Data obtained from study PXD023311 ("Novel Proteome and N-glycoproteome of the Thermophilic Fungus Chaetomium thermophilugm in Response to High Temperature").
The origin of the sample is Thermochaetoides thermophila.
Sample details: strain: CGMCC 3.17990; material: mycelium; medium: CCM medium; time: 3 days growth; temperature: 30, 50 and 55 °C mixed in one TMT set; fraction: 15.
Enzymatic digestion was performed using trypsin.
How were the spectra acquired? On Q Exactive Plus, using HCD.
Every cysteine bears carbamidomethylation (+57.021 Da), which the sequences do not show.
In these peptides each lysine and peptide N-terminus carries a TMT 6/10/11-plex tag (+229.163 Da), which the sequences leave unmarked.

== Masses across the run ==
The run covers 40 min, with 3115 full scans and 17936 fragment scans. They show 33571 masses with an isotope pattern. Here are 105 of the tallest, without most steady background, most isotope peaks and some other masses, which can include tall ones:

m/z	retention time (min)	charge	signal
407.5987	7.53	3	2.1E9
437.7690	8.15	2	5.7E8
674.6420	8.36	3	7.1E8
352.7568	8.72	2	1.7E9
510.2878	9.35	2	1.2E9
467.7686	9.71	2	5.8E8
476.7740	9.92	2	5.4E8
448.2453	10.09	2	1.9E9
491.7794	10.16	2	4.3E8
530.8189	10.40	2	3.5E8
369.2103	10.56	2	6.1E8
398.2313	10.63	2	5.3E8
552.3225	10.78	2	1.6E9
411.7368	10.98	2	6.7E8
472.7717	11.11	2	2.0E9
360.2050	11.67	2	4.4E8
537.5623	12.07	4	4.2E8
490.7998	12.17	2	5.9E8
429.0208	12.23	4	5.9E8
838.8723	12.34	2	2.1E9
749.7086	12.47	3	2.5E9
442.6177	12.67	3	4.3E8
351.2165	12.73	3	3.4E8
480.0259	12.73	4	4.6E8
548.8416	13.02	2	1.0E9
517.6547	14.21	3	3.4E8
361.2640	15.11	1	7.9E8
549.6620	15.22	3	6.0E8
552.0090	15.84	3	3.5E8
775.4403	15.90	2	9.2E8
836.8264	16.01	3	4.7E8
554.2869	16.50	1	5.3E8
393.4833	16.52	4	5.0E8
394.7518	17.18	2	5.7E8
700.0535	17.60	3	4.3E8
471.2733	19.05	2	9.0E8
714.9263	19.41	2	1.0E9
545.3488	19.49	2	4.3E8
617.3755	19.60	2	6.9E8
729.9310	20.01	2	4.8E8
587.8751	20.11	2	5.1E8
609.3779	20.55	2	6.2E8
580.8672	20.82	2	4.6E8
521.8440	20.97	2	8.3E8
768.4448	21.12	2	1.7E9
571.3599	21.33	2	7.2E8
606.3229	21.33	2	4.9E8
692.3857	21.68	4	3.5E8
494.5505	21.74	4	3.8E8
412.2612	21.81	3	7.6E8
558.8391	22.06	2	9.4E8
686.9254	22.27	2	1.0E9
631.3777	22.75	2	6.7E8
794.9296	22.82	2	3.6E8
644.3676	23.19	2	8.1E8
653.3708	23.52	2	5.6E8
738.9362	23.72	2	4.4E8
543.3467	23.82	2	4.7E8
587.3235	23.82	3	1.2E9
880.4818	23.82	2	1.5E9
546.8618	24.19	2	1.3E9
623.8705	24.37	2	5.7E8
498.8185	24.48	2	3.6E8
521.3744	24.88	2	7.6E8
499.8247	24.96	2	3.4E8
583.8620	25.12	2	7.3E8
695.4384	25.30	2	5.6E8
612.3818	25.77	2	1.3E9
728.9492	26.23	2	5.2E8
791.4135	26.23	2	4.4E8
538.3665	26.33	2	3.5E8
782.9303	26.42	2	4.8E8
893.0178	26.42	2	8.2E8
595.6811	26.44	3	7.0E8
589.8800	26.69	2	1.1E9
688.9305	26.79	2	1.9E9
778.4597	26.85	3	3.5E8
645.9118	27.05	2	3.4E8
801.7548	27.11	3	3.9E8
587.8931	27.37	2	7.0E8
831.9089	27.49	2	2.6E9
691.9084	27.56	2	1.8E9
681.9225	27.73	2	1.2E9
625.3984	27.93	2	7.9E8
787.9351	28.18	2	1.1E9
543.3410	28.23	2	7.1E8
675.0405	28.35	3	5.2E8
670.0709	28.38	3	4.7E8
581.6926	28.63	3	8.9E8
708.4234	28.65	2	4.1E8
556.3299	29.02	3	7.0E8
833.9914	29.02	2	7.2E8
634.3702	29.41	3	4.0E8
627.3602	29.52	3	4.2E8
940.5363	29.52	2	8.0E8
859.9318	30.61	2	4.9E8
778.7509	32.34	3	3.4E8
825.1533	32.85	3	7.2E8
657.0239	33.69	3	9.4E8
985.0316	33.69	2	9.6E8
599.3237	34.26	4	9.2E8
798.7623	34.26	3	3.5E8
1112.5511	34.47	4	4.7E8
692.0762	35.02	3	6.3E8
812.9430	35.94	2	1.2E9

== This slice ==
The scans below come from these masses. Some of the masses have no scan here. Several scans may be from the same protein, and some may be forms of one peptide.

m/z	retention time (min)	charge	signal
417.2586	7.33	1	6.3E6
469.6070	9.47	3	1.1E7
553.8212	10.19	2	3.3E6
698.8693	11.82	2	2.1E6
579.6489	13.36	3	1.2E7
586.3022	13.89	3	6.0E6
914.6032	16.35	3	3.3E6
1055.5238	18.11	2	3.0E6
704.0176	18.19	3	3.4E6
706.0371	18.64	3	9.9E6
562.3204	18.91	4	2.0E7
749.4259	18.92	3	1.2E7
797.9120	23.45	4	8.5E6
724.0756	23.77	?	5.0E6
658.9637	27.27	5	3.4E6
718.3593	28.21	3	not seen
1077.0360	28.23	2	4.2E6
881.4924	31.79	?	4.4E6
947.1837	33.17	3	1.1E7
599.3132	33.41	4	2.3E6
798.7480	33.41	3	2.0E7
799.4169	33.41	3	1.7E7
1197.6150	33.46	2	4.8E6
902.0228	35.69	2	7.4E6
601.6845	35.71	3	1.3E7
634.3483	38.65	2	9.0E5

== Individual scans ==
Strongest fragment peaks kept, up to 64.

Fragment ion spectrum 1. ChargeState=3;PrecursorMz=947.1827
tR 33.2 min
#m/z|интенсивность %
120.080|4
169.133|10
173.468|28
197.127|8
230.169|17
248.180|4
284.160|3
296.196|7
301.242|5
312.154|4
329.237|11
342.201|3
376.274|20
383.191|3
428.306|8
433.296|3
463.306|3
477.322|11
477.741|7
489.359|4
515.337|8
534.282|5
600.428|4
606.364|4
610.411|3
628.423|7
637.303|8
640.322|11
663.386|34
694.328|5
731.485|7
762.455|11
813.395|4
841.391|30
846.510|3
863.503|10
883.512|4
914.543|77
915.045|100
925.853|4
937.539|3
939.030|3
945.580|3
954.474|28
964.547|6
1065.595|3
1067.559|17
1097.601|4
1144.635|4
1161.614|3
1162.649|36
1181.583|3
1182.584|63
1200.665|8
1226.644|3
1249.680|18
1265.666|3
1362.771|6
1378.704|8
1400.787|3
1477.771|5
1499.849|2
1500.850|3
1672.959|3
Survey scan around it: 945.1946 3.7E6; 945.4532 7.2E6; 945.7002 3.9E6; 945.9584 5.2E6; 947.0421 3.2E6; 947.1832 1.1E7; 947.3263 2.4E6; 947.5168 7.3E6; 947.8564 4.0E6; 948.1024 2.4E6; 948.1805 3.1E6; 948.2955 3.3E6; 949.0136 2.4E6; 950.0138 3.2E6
Top hit: YEN[Deamidated]GFILDPVVISPTTTVGETK
Confidence in the match: 0.95
Peak labels:
b8: 1182.584
y9: 1162.649
y4: 663.386
b5: 841.391
b6: 954.474
y1: 376.274
y10: 1249.680
whole tag: 230.169
b7: 1067.559
y2: 477.322
y5: 762.455
y6: 863.503
internal-PV-CO: 169.133
internal-PV: 197.127
b3: 637.303
b10: 1378.704
internal-PVV: 296.196
y11: 1362.771
y7: 964.547
b11: 1477.771
b4: 694.328
y3: 606.364
internal-DPV: 312.154
a5: 813.395
y9-H2O: 1144.635
immonium F: 120.080
y8: 1065.595
internal-ILD: 342.201

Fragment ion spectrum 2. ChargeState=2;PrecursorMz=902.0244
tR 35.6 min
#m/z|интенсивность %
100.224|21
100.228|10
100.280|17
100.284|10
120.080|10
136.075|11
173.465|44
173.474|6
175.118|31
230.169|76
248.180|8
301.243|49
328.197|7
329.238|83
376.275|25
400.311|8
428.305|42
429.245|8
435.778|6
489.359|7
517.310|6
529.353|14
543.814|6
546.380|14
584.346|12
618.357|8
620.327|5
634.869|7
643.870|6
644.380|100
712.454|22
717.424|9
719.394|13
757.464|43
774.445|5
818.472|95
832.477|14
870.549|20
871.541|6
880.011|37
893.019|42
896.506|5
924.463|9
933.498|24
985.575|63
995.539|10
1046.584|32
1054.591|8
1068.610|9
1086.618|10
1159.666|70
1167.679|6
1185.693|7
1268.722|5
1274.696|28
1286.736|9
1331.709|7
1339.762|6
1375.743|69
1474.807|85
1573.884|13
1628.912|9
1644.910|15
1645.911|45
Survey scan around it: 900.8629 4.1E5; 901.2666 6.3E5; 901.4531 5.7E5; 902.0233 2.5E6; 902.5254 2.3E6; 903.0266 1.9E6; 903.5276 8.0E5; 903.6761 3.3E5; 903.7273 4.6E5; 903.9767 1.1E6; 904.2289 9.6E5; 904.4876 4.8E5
Top hit: VVTDIIDTVTATGIR
Confidence in the match: 0.99
Peak labels:
b4: 644.380
y8: 818.472
y14: 1474.807
b1: 329.238
whole tag: 230.169
y11: 1159.666
y13: 1375.743
b7: 985.575
a1: 301.243
b5: 757.464
parent-H2O(2+): 893.019
b2: 428.305
y10: 1046.584
y1: 175.118
y12: 1274.696
y9: 933.498
b6: 870.549
b3: 529.353
b8: 1086.618
y7: 717.424
b8-H2O: 1068.610
b10: 1286.736
a2: 400.311
y6: 618.357
y4-NH3: 429.245
y3-NH3: 328.197
b9: 1185.693
y5: 517.310
b9-H2O: 1167.679
b11-H2O: 1339.762
b10-H2O: 1268.722

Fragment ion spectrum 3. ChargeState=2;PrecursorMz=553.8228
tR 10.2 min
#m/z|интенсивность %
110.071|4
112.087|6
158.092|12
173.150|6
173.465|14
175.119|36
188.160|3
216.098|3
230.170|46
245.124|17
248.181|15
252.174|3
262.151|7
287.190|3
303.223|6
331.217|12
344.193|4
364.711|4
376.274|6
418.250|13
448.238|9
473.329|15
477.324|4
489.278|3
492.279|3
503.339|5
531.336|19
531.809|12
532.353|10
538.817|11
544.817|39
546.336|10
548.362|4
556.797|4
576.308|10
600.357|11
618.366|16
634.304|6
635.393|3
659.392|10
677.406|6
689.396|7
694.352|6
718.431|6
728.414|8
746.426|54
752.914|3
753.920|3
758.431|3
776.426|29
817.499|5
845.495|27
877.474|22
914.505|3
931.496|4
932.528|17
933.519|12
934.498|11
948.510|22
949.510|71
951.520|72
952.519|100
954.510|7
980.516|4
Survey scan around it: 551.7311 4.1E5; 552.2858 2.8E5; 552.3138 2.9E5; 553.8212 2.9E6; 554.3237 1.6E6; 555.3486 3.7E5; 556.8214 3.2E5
Top hit: TSISQVSR
Confidence in the match: 0.99
Peak labels:
b5: 746.426
whole tag: 230.170
parent-H2O(2+): 544.817
y1: 175.119
y7: 776.426
b6: 845.495
b3: 531.336
y2-NH3: 245.124
b7: 932.528
b4: 618.366
b2: 418.250
b1: 331.217
y1-NH3: 158.092
b4-H2O: 600.357
y5: 576.308
b5-H2O: 728.414
y6: 689.396
y2: 262.151
a5: 718.431
a1: 303.223
immonium R-NH3: 112.087
a3: 503.339
a6: 817.499
y3-NH3: 344.193
y4: 489.278

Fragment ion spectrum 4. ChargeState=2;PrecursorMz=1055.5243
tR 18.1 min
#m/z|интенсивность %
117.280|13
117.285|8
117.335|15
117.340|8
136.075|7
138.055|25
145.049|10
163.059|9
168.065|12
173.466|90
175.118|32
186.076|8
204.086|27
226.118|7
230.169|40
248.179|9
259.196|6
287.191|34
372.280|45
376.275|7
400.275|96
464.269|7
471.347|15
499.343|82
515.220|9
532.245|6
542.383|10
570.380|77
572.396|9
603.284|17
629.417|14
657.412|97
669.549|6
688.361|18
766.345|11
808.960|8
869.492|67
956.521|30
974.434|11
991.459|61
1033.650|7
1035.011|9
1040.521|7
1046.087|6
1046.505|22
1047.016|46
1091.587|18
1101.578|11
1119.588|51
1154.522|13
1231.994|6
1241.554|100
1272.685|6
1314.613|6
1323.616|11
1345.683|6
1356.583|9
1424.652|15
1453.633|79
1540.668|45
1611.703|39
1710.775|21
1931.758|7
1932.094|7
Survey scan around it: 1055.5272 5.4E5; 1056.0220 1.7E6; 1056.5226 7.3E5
Top hit: GIVASPDSYPQYANNER
Confidence in the match: 0.99
Peak labels:
y10: 1241.554
b5: 657.412
b2: 400.275
b3: 499.343
y12: 1453.633
b4: 570.380
b7: 869.492
y8: 991.459
b9: 1119.588
parent-NH3(2+): 1047.016
y13: 1540.668
a2: 372.280
whole tag: 230.169
y14: 1611.703
b1: 287.191
y1: 175.118
b8: 956.521
y15: 1710.775
a9: 1091.587
y5: 603.284
a3: 471.347
a5: 629.417
y9: 1154.522
y8-NH3: 974.434
y6: 766.345
b9-H2O: 1101.578
a4: 542.383
y4-NH3: 515.220
y11: 1356.583
immonium Y: 136.075
internal-PQ: 226.118
y4: 532.245
a1: 259.196

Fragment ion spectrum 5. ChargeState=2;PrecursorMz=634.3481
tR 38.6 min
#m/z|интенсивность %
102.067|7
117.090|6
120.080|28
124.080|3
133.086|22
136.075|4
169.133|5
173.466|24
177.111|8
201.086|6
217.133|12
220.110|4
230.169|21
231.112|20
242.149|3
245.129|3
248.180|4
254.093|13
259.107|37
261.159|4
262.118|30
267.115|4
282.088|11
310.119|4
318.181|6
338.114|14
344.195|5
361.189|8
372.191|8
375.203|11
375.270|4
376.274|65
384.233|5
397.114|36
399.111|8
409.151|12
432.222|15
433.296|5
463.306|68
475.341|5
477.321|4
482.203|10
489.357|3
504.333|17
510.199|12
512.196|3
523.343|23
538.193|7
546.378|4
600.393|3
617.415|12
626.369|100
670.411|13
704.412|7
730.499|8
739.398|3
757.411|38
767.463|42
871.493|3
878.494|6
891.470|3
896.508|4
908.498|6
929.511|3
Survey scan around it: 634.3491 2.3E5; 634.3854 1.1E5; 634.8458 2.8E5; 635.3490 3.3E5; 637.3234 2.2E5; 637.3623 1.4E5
Top hit: unknown

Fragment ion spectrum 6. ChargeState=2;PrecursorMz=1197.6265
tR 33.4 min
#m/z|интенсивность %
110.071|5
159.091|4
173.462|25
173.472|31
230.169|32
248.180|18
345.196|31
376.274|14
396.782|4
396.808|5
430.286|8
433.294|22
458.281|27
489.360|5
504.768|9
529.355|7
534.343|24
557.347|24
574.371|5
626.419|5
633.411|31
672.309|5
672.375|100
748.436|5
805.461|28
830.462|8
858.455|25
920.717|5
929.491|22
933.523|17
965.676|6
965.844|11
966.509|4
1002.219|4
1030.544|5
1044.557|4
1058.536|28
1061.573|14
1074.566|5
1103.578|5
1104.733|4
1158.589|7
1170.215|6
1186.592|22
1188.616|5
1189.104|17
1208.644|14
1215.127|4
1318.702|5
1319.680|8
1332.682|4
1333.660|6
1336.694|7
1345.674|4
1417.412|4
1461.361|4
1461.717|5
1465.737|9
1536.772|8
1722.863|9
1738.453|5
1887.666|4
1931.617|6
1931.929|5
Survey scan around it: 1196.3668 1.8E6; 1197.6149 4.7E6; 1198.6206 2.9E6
Top hit: DLVDWAEQFQQGDVTGK
Confidence in the match: 0.90
Peak labels:
b4: 672.375
whole tag: 230.169
y4: 633.411
b1: 345.196
y6: 805.461
b7: 1058.536
b2: 458.281
b5: 858.455
b3: 557.347
y3: 534.343
y2: 433.294
b6: 929.491
b8: 1186.592
parent-NH3(2+): 1189.104
y7: 933.523
y1: 376.274
y8: 1061.573
y9: 1208.644
y11: 1465.737
y13: 1722.863
y12: 1536.772
y10-NH3: 1319.680
a5: 830.462
a2: 430.286
y10: 1336.694
a3: 529.355
a8: 1158.589
b9: 1333.660
y5: 748.436
a7: 1030.544
b10: 1461.717
parent-H2O(2+): 1188.616
y10-H2O: 1318.702
immonium W: 159.091
y8-NH3: 1044.557

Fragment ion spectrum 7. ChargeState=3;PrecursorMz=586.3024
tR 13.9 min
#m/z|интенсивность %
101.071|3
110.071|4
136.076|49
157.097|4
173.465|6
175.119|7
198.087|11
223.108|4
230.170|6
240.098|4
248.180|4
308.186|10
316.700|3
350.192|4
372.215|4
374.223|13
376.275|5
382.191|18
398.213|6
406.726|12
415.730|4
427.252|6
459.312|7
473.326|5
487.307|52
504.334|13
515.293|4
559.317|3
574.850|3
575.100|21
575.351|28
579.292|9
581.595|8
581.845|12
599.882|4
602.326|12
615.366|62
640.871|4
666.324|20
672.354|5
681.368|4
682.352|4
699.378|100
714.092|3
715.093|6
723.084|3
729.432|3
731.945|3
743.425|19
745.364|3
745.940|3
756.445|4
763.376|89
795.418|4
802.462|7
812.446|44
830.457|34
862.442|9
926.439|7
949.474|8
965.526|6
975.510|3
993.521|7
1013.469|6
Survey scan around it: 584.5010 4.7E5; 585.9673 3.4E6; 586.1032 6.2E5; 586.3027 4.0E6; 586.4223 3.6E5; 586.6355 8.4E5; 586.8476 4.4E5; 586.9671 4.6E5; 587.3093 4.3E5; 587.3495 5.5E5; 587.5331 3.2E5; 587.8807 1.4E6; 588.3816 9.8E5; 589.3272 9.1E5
Top hit: unknown

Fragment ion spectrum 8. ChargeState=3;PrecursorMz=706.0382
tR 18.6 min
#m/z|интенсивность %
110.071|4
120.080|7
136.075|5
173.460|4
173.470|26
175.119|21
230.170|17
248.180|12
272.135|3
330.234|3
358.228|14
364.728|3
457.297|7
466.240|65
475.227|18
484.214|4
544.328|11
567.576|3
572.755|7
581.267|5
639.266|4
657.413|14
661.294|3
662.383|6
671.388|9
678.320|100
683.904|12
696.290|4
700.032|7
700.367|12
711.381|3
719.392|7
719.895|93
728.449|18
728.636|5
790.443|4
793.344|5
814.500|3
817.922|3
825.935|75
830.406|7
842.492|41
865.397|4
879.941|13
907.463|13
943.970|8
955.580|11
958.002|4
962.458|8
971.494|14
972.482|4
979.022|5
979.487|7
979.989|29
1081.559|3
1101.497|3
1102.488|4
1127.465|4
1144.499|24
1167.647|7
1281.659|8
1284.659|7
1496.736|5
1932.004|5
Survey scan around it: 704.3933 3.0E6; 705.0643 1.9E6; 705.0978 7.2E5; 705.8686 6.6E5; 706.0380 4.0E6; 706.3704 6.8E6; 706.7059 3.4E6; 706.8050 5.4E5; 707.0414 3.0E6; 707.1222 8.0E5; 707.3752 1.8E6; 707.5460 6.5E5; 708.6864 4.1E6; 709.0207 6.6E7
Top hit: QVSLANLPDRDPDYQR
Confidence in the match: 0.99
Peak labels:
y5: 678.320
b11(2+): 719.895
b13(2+): 825.935
y3: 466.240
b6: 842.492
y9-NH3: 1144.499
y1: 175.119
b5: 728.449
y7(2+): 475.227
whole tag: 230.170
b1: 358.228
b4: 657.413
b15(2+): 971.494
y15(2+): 879.941
b14(2+): 907.463
parent-NH3(3+): 700.367
b3: 544.328
b7: 955.580
b2: 457.297
y9-NH3(2+): 572.755
y14(2+): 830.406
b9: 1167.647
parent-H2O(3+): 700.032
b10(2+): 662.383
immonium Y: 136.075
y4: 581.267
y6: 793.344
internal-PDRD: 484.214
internal-PDRDPD: 696.290
a1: 330.234
y5-NH3: 661.294
a6: 814.500
internal-DR: 272.135
b11-NH3(2+): 711.381

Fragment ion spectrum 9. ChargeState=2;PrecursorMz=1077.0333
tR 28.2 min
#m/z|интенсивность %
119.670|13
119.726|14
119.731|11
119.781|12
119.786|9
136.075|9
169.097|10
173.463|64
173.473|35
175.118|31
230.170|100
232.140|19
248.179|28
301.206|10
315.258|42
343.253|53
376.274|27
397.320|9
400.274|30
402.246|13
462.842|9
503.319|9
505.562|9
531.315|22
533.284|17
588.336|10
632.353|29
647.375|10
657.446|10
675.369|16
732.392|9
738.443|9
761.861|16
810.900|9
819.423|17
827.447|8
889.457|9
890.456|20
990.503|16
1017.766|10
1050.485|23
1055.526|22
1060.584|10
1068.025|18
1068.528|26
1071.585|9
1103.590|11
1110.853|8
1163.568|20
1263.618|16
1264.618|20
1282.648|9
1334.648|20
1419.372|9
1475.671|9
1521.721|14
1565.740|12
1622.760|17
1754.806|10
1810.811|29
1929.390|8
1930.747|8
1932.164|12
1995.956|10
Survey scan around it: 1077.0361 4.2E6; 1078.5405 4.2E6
Top hit: IGMGSGSACITQEVMAVGR
Confidence in the match: 0.99
Peak labels:
whole tag: 230.170
b1: 343.253
a1: 315.258
y1: 175.118
b2: 400.274
y18: 1810.811
y6: 632.353
parent-NH3(2+): 1068.528
b9: 1050.485
b3: 531.315
b8: 890.456
y12: 1334.648
b10: 1163.568
b11: 1264.618
y2: 232.140
parent-H2O(2+): 1068.025
b7: 819.423
y16: 1622.760
y5: 533.284
y11: 1263.618
b5: 675.369
y9: 990.503
b13: 1521.721
y4: 402.246
y15: 1565.740
y10: 1103.590
a5: 647.375
b4: 588.336
a3: 503.319
b6: 732.392
y8: 889.457

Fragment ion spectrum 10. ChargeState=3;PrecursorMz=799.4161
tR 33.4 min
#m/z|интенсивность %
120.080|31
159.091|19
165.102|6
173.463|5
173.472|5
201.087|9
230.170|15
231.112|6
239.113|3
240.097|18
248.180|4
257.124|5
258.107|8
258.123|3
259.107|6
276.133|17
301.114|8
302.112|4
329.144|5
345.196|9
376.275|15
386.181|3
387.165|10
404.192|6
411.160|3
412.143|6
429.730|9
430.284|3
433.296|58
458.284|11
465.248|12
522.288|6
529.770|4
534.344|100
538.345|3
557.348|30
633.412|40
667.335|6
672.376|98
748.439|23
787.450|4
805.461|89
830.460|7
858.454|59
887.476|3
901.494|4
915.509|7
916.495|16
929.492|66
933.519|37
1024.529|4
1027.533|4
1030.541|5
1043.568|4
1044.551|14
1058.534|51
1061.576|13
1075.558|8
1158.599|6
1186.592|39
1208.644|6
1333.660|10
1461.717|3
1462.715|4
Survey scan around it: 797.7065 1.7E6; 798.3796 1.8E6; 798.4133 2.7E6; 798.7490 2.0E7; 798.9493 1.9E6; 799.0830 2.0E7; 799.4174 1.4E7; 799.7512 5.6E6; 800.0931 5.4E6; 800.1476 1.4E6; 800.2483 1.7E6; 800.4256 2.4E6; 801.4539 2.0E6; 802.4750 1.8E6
Top hit: DLVDWAEQFQQGDVTGK selected as M+2
Confidence in the match: 0.99
Peak labels:
y3: 534.344
b4: 672.376
y6: 805.461
b6: 929.492
b5: 858.454
y2: 433.296
b7: 1058.534
y4: 633.412
b8: 1186.592
y7: 933.519
immonium F: 120.080
b3: 557.348
y5: 748.439
immonium W: 159.091
internal-EQ-H2O: 240.097
internal-QF: 276.133
y7-NH3: 916.495
y1: 376.275
whole tag: 230.170
y8-NH3: 1044.551
y8: 1061.576
b2: 458.284
internal-WAE: 387.165
b9: 1333.660
internal-AE: 201.087
b1: 345.196
internal-EQ: 258.107
internal-QGD: 301.114
a5: 830.460
y7-H2O: 915.509
internal-QFQ: 404.192
y9: 1208.644
y8-H2O(2+): 522.288
a8: 1158.599
internal-QQ: 257.124
a7: 1030.541
internal-AEQ: 329.144
y6-H2O: 787.450
a6: 901.494
internal-DW: 302.112
y8-H2O: 1043.568
b10 iso1: 1462.715
b10: 1461.717
a2: 430.284
internal-WA: 258.123

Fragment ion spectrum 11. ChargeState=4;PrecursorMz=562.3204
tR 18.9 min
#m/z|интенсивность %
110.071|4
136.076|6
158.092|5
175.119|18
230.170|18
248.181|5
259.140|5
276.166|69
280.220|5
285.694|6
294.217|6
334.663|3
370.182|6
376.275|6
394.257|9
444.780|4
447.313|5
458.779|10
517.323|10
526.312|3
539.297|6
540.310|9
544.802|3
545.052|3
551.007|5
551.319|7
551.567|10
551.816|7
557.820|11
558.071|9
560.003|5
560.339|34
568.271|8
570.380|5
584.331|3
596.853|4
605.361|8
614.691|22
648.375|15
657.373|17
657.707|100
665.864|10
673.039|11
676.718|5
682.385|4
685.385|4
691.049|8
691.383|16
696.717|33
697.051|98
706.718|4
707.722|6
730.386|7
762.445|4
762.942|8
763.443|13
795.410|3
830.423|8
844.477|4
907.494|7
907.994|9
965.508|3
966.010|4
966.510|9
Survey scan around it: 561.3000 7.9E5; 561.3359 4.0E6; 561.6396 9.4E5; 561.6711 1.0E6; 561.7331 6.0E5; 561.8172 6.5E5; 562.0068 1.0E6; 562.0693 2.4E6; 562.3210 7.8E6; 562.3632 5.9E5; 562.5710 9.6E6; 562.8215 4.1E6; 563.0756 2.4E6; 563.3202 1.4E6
Top hit: KAEEYLKEYETR
Confidence in the match: 0.99
Peak labels:
b10(3+): 657.707
y2: 276.166
b8(3+): 560.339
b9(3+): 614.691
whole tag: 230.170
y1: 175.119
b11(3+): 691.383
parent-H2O(4+): 557.820
b4(2+): 458.779
b7(3+): 517.323
y8(2+): 665.864
b5(2+): 540.310
parent-H2O(4+) iso1: 558.071
b3(2+): 394.257
y4: 568.271
y11(2+): 830.423
y9(2+): 730.386
immonium Y: 136.076
b1(2+): 294.217
y1-NH3: 158.092
y2-NH3: 259.140
b6(2+): 596.853
y7(2+): 584.331

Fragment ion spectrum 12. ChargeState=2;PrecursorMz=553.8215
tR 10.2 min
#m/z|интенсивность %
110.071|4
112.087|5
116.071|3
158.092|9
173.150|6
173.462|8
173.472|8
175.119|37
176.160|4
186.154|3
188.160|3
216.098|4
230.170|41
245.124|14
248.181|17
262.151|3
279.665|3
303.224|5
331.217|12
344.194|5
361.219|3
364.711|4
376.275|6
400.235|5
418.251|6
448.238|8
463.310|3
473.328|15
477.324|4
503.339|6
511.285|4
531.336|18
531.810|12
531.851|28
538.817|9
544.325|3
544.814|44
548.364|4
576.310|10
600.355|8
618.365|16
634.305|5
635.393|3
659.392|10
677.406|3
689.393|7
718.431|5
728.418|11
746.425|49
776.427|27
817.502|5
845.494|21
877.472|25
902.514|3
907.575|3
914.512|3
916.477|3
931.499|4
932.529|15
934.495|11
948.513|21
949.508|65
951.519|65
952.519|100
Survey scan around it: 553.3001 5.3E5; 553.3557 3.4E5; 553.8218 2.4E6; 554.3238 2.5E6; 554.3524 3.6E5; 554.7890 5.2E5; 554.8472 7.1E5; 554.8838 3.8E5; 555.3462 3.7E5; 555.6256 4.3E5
Same precursor as scan 3 and at about the same time. Recurring here: that scan's b5, b6, b7, y1, y2, y5, y6 and y7.
Top hit: TSISQVSR
Confidence in the match: 0.99
Peak labels:
b5: 746.425
parent-H2O(2+): 544.814
whole tag: 230.170
y1: 175.119
y7: 776.427
b6: 845.494
b3: 531.336
b4: 618.365
b7: 932.529
y2-NH3: 245.124
b1: 331.217
b5-H2O: 728.418
y5: 576.310
y1-NH3: 158.092
b4-H2O: 600.355
y6: 689.393
b2: 418.251
a3: 503.339
immonium R-NH3: 112.087
a6: 817.502
a5: 718.431
y3-NH3: 344.194
a1: 303.224
y2: 262.151
y3: 361.219
b7-H2O: 914.512

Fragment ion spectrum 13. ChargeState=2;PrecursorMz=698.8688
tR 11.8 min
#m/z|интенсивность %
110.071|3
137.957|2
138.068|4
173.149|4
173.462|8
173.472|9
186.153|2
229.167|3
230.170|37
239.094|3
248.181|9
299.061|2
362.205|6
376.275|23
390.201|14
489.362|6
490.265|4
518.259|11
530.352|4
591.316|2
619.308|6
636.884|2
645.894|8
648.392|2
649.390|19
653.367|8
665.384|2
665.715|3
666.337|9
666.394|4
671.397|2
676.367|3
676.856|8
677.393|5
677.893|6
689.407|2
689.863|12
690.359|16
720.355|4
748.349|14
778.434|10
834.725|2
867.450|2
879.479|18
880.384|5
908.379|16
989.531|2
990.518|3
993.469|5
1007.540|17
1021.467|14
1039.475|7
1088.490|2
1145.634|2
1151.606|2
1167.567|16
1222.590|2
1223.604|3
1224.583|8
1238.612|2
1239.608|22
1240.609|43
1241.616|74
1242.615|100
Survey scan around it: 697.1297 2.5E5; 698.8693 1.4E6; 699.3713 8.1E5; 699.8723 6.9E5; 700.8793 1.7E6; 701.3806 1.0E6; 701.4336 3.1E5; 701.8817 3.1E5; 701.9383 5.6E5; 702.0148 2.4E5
Top hit: CQTECIK
Confidence in the match: 0.99
Peak labels:
whole tag: 230.170
y1: 376.275
y3: 649.390
y5: 879.479
y6: 1007.540
b5: 908.379
parent-NH3(2+): 690.359
b6: 1021.467
b1: 390.201
b4: 748.349
parent-H2O(2+): 689.863
b2: 518.259
y4: 778.434
b3: 619.308
y2: 489.362
a1: 362.205
a6: 993.469
a5: 880.384
a4: 720.355
a2: 490.265
y6-NH3: 990.518
a3: 591.316
y6-H2O: 989.531

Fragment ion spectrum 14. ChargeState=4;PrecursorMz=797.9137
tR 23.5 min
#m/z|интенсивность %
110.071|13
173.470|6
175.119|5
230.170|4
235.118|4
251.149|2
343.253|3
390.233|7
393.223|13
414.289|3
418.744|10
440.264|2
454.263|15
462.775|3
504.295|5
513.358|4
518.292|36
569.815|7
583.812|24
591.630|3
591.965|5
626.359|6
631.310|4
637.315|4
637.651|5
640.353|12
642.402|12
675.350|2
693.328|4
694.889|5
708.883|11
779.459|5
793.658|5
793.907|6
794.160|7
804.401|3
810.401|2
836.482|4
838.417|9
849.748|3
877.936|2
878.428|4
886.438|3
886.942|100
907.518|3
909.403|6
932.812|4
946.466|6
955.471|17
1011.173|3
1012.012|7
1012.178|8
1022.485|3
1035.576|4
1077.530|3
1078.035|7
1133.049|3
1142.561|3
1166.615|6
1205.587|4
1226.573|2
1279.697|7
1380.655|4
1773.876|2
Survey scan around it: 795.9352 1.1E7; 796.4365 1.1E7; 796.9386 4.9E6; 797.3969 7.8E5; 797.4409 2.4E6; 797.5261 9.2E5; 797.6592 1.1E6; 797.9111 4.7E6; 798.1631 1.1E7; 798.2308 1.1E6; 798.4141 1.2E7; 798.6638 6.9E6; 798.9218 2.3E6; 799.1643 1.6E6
Top hit: unknown

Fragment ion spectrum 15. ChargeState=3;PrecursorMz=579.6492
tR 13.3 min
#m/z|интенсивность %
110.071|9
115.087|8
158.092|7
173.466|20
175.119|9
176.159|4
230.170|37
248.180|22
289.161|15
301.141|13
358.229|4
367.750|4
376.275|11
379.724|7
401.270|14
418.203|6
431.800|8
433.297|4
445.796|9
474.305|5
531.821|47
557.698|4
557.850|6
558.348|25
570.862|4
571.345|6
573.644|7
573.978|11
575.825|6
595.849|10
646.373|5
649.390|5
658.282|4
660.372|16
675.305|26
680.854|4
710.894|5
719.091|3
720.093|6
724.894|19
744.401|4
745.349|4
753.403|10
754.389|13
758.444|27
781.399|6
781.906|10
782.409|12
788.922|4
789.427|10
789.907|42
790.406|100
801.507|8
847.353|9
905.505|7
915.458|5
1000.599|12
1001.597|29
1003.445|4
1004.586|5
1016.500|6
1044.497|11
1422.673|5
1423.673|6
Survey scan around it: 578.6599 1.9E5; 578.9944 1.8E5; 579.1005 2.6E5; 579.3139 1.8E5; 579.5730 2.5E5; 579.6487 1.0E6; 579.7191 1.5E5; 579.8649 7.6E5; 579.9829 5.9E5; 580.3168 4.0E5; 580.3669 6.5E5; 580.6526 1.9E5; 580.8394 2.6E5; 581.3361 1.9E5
Top hit: FKGVGDQEEGGR
Confidence in the match: 0.99
Peak labels:
b6(2+): 531.821
whole tag: 230.170
y6: 675.305
b9(2+): 724.894
b8(2+): 660.372
y3: 289.161
b11(2+) iso1: 782.409
parent-NH3(3+): 573.978
b10(2+): 753.403
b11(2+): 781.906
b7(2+): 595.849
y8: 847.353
b4(2+): 445.796
y1: 175.119
parent-H2O(3+): 573.644
y1-NH3: 158.092
y4: 418.203
b5(2+): 474.305
y11(2+): 680.854
y6-NH3: 658.282
y10: 1003.445
b10-H2O(2+): 744.401
b2(2+): 367.750

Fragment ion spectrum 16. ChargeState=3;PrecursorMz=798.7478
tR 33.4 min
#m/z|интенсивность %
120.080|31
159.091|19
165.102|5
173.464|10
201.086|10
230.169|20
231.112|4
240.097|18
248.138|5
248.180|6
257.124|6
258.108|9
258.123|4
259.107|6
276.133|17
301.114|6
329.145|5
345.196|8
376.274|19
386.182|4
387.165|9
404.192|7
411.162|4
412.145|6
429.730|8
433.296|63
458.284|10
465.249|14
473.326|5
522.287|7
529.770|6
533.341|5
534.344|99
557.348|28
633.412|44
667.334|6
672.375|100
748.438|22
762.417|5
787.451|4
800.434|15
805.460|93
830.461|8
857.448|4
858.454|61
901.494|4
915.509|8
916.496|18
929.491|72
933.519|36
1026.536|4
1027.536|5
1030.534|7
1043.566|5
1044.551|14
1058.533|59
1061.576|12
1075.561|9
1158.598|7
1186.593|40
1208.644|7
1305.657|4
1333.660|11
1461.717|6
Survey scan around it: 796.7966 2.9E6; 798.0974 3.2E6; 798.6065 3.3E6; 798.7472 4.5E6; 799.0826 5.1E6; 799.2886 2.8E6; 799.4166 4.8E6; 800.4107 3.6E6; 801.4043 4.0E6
Same neutral mass as scan 6, in a different charge state and at about the same time. The peaks in common include scan 6's y2, y3, y4, y5, y6, y7, y8 and y9.
Top hit: DLVDWAEQFQQGDVTGK
Confidence in the match: 0.99
Peak labels:
b4: 672.375
y3: 534.344
y6: 805.460
b6: 929.491
y2: 433.296
b5: 858.454
b7: 1058.533
y4: 633.412
b8: 1186.593
y7: 933.519
immonium F: 120.080
b3: 557.348
y5: 748.438
whole tag: 230.169
y1: 376.274
immonium W: 159.091
y7-NH3: 916.496
internal-EQ-H2O: 240.097
internal-QF: 276.133
y8-NH3: 1044.551
y8: 1061.576
b9: 1333.660
internal-AE: 201.086
b2: 458.284
internal-WAE: 387.165
internal-EQ: 258.108
b1: 345.196
a5: 830.461
y7-H2O: 915.509
y9: 1208.644
a8: 1158.598
a7: 1030.534
internal-QFQ: 404.192
y8-H2O(2+): 522.287
internal-QGD: 301.114
b10: 1461.717
internal-QQ: 257.124
internal-AEQ: 329.145
internal-QF-CO: 248.138
y8-H2O: 1043.566
a6: 901.494
a9: 1305.657
y6-H2O: 787.451
internal-WA: 258.123

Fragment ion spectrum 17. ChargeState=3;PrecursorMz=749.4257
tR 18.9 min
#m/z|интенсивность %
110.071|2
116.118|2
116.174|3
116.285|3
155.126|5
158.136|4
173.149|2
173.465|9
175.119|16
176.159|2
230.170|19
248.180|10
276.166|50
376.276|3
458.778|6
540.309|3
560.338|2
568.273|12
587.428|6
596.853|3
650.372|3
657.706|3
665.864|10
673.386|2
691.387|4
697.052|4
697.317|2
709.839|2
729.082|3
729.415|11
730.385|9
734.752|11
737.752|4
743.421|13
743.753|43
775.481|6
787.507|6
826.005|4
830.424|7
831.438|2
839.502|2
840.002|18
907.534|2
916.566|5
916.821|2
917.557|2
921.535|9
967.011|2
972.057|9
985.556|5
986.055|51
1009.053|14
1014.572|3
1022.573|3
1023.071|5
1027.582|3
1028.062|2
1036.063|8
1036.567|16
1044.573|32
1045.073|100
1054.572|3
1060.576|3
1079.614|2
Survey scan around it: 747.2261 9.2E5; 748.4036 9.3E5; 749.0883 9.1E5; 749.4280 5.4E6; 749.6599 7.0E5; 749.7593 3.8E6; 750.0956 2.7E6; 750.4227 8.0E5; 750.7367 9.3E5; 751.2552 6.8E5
Same neutral mass as scan 11, at another charge and at about the same time. The peaks in common include that scan's b5(2+), b6(2+), y1, y2, y4, y8(2+), y9(2+) and y11(2+).
Top hit: KAEEYLKEYETR
Confidence in the match: 0.99
Peak labels:
b10(2+): 986.055
y2: 276.166
parent-NH3(3+): 743.753
whole tag: 230.170
b8(2+): 840.002
y1: 175.119
parent-H2O(3+): 743.421
y4: 568.273
y8(2+): 665.864
y9(2+): 730.385
b9(2+): 921.535
y11(2+): 830.424
b1: 587.428
b4(2+): 458.778
b3: 787.507
b7(2+): 775.481
internal-KEY: 650.372
b5(2+): 540.309
b11-H2O(2+): 1027.582
y6: 1054.572
b6(2+): 596.853
y5: 697.317
b11-NH3(2+): 1028.062
b5: 1079.614

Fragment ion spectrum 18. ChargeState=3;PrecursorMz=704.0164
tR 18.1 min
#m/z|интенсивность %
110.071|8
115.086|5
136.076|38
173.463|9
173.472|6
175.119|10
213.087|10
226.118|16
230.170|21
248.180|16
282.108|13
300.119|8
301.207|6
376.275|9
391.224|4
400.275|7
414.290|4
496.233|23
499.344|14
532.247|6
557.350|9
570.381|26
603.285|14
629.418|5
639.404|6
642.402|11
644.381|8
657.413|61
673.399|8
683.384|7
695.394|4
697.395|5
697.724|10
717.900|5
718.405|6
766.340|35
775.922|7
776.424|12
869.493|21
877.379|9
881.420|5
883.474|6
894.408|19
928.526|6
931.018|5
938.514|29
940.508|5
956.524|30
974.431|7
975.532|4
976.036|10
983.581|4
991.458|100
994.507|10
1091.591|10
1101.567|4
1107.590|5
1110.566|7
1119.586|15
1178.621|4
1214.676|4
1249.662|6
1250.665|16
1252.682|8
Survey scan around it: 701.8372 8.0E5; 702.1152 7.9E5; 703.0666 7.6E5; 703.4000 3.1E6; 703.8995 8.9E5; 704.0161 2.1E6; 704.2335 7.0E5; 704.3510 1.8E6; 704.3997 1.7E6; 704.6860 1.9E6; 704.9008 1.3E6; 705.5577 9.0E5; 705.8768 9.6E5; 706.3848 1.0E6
The same neutral mass as scan 4, in a different charge state and at about the same time. Recurring here: that scan's b7, b8, b9, y1, y4, y5, y6 and y8.
Top hit: GIVASPDSYPQYANNER
Confidence in the match: 0.99
Peak labels:
y8: 991.458
b5: 657.413
immonium Y: 136.076
y6: 766.340
b8: 956.524
b8-H2O: 938.514
b4: 570.381
y8(2+): 496.233
b7: 869.493
whole tag: 230.170
y7: 894.408
internal-PQ: 226.118
b9: 1119.586
b3: 499.344
y5: 603.285
internal-SPD-H2O: 282.108
internal-PD: 213.087
y1: 175.119
a9: 1091.591
y7-NH3: 877.379
internal-SPD: 300.119
y8-NH3: 974.431
b2: 400.275
b5-H2O: 639.404
a8: 928.526
y4: 532.247
a5: 629.418
b9-H2O: 1101.567

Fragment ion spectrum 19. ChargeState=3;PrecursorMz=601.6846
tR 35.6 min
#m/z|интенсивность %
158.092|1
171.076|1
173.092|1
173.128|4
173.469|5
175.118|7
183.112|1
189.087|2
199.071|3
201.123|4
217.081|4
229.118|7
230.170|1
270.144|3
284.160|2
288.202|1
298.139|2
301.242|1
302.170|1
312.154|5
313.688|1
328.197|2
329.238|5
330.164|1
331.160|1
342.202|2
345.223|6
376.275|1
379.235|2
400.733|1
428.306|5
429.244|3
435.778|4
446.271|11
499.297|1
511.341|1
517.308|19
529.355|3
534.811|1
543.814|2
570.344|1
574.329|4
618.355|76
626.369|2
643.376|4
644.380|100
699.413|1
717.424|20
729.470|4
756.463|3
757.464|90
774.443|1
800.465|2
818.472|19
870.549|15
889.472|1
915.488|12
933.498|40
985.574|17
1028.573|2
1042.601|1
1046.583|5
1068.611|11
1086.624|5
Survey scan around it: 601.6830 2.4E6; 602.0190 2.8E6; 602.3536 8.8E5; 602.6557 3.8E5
The same neutral mass as scan 2, at another charge and at about the same time. Recurring here: scan 2's b8, y1, y5, y6, y7, y8, y9 and y10.
Top hit: VVTDIIDTVTATGIR
Confidence in the match: 0.99
Peak labels:
b4: 644.380
b5: 757.464
y6: 618.355
y9: 933.498
y7: 717.424
y8: 818.472
y5: 517.308
b7: 985.574
b6: 870.549
y9-H2O: 915.488
y4: 446.271
b8-H2O: 1068.611
y1: 175.118
internal-DI: 229.118
y3: 345.223
b2: 428.306
y10: 1046.583
internal-TDI-H2O: 312.154
b8: 1086.624
b1: 329.238
internal-VT-CO: 173.128
a5: 729.470
internal-VT: 201.123
internal-TD: 217.081
b3: 529.355
y4-NH3: 429.244
internal-TD-H2O: 199.071
y10-H2O: 1028.573
internal-TD-CO: 189.087
y3-NH3: 328.197
internal-TVT-H2O: 284.160
internal-DII: 342.202
b4-H2O: 626.369
y8-H2O: 800.465
y1-NH3: 158.092
y7-H2O: 699.413
internal-TA: 173.092
internal-TVT: 302.170
y8-H2O(2+): 400.733
whole tag: 230.170
internal-VT-H2O: 183.112
a1: 301.242
y2: 288.202
y5-H2O: 499.297
internal-TDI: 330.164
internal-TATG: 331.160
b3-H2O: 511.341

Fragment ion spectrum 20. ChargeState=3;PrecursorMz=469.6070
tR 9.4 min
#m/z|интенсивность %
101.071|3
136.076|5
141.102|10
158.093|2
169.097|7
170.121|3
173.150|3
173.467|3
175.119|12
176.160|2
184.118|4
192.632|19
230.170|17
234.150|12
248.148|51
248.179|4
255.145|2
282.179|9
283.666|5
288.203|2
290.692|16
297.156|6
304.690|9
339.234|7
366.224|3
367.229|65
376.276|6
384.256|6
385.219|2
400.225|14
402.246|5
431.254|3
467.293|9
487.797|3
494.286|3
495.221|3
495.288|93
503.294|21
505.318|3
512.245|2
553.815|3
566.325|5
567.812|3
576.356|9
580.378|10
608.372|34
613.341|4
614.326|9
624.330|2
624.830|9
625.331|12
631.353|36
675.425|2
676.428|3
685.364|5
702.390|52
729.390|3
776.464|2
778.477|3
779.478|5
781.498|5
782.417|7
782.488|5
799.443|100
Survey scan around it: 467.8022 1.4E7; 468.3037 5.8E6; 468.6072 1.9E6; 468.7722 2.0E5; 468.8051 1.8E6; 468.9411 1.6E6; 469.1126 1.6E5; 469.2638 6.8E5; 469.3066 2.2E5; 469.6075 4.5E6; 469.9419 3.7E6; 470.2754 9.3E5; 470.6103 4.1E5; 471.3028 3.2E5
Top hit: HQLPAQTNIR
Confidence in the match: 0.99
Peak labels:
y7: 799.443
b2: 495.288
b1: 367.229
y6: 702.390
b2(2+): 248.148
y5: 631.353
b3: 608.372
y4: 503.294
whole tag: 230.170
y7(2+): 400.225
internal-PAQTNI: 625.331
y1: 175.119
a3: 580.378
internal-PA-CO: 141.102
y5-NH3: 614.326
b3(2+): 304.690
internal-LPA: 282.179
a2: 467.293
internal-PA: 169.097
y7-NH3: 782.417
a1: 339.234
internal-PAQ: 297.156
y6-NH3: 685.364
y3: 402.246
y5-H2O: 613.341
b1(2+): 184.118
b7-H2O(2+): 494.286
immonium Q: 101.071
b5: 776.464
y2: 288.203
internal-PAQTN: 512.245
y3-NH3: 385.219
y1-NH3: 158.093
Probably co-isolated: HQAYVAEK [z=3] - y1 376.276, y2 505.318, b3 566.325, y3 576.356, y4 675.425, b4 729.390

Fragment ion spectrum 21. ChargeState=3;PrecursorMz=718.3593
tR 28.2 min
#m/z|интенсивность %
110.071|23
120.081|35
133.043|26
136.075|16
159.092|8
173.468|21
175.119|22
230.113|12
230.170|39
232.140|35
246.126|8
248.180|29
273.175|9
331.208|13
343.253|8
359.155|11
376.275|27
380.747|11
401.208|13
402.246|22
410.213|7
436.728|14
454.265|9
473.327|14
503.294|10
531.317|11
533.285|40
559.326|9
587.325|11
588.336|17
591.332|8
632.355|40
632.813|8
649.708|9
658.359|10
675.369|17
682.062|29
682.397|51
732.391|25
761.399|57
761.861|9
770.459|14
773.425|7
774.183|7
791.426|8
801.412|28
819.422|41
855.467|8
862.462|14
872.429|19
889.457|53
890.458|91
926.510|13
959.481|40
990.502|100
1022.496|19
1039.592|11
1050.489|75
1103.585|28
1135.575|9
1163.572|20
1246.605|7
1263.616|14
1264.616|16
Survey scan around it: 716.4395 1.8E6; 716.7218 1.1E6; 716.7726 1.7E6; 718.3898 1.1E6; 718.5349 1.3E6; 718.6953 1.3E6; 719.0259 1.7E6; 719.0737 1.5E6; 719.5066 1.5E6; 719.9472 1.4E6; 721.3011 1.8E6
The same neutral mass as scan 9, at another charge and at about the same time. Recurring here: scan 9's y2, y4, y5, y6, y8, y9, y10 and y11.
Top hit: IGMGSGSACITQEVMAVGR
Confidence in the match: 0.99
Peak labels:
y9: 990.502
b8: 890.458
b9: 1050.489
y7: 761.399
y8: 889.457
b7: 819.422
y6: 632.355
y5: 533.285
whole tag: 230.170
y2: 232.140
b7-H2O: 801.412
y10: 1103.585
immonium C(cam): 133.043
b6: 732.391
y1: 175.119
y4: 402.246
b10: 1163.572
y8-NH3: 872.429
a9: 1022.496
b4: 588.336
b5: 675.369
b11: 1264.616
y11: 1263.616
a8: 862.462
y3: 331.208
internal-TQ: 230.113
internal-TQE: 359.155
b3: 531.317
a10: 1135.575
b1: 343.253
a7: 791.426
b11-H2O: 1246.605

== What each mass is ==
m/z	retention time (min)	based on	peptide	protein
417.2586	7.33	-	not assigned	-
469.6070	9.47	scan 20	HQLPAQTNIR	Uncharacterized protein (G0S5R9)
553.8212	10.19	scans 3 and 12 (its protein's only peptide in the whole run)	TSISQVSR	Uncharacterized protein (G0S1M8) (rests on one peptide)
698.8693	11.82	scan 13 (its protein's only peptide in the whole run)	CQTECIK	Monooxygenase-like protein (G0SF64) (rests on one peptide)
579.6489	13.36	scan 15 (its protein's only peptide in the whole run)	FKGVGDQEEGGR	J domain-containing protein (G0SGB3) (rests on one peptide)
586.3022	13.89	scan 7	not assigned	-
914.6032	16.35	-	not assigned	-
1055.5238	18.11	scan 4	GIVASPDSYPQYANNER	Uncharacterized protein (G0S5R9)
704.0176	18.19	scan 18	GIVASPDSYPQYANNER	Uncharacterized protein (G0S5R9)
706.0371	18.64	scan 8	QVSLANLPDRDPDYQR	Uncharacterized protein (G0S5R9)
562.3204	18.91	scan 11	KAEEYLKEYETR	Inosine-5'-monophosphate dehydrogenase (G0SF13)
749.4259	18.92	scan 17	KAEEYLKEYETR	Inosine-5'-monophosphate dehydrogenase (G0SF13)
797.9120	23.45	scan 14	not assigned	-
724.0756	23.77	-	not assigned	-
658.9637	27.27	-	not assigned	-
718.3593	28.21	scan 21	IGMGSGSACITQEVMAVGR	Inosine-5'-monophosphate dehydrogenase (G0SF13)
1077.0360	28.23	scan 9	IGMGSGSACITQEVMAVGR	Inosine-5'-monophosphate dehydrogenase (G0SF13)
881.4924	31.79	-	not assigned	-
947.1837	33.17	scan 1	YEN[Deamidated]GFILDPVVISPTTTVGETK	Inosine-5'-monophosphate dehydrogenase (G0SF13)
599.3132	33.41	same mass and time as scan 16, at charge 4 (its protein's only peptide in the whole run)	DLVDWAEQFQQGDVTGK	Small ribosomal subunit protein uS5m (G0RY75) (rests on one peptide)
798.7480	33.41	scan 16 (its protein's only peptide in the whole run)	DLVDWAEQFQQGDVTGK	Small ribosomal subunit protein uS5m (G0RY75) (rests on one peptide)
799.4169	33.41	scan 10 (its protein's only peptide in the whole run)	DLVDWAEQFQQGDVTGK selected as M+2	Small ribosomal subunit protein uS5m (G0RY75) (rests on one peptide)
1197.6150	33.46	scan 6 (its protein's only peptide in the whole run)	DLVDWAEQFQQGDVTGK	Small ribosomal subunit protein uS5m (G0RY75) (rests on one peptide)
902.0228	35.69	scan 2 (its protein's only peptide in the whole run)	VVTDIIDTVTATGIR	Monooxygenase-like protein (G0SHZ9) (rests on one peptide)
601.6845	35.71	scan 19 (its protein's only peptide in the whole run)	VVTDIIDTVTATGIR	Monooxygenase-like protein (G0SHZ9) (rests on one peptide)
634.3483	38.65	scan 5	not assigned	-

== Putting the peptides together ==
- Scans 1, 9, 11, 17 and 21: 3 peptides of Inosine-5'-monophosphate dehydrogenase (CTHT_0060430, G0SF13, Chaetomium thermophilum). These scans cover residues 21-32, 129-150 and 339-357 of its 543 residues.
- Scans 4, 8, 18 and 20: 3 peptides of Uncharacterized protein (CTHT_0033390, G0S5R9, Chaetomium thermophilum). These scans cover residues 505-521, 568-577 and 621-636 of its 885 residues.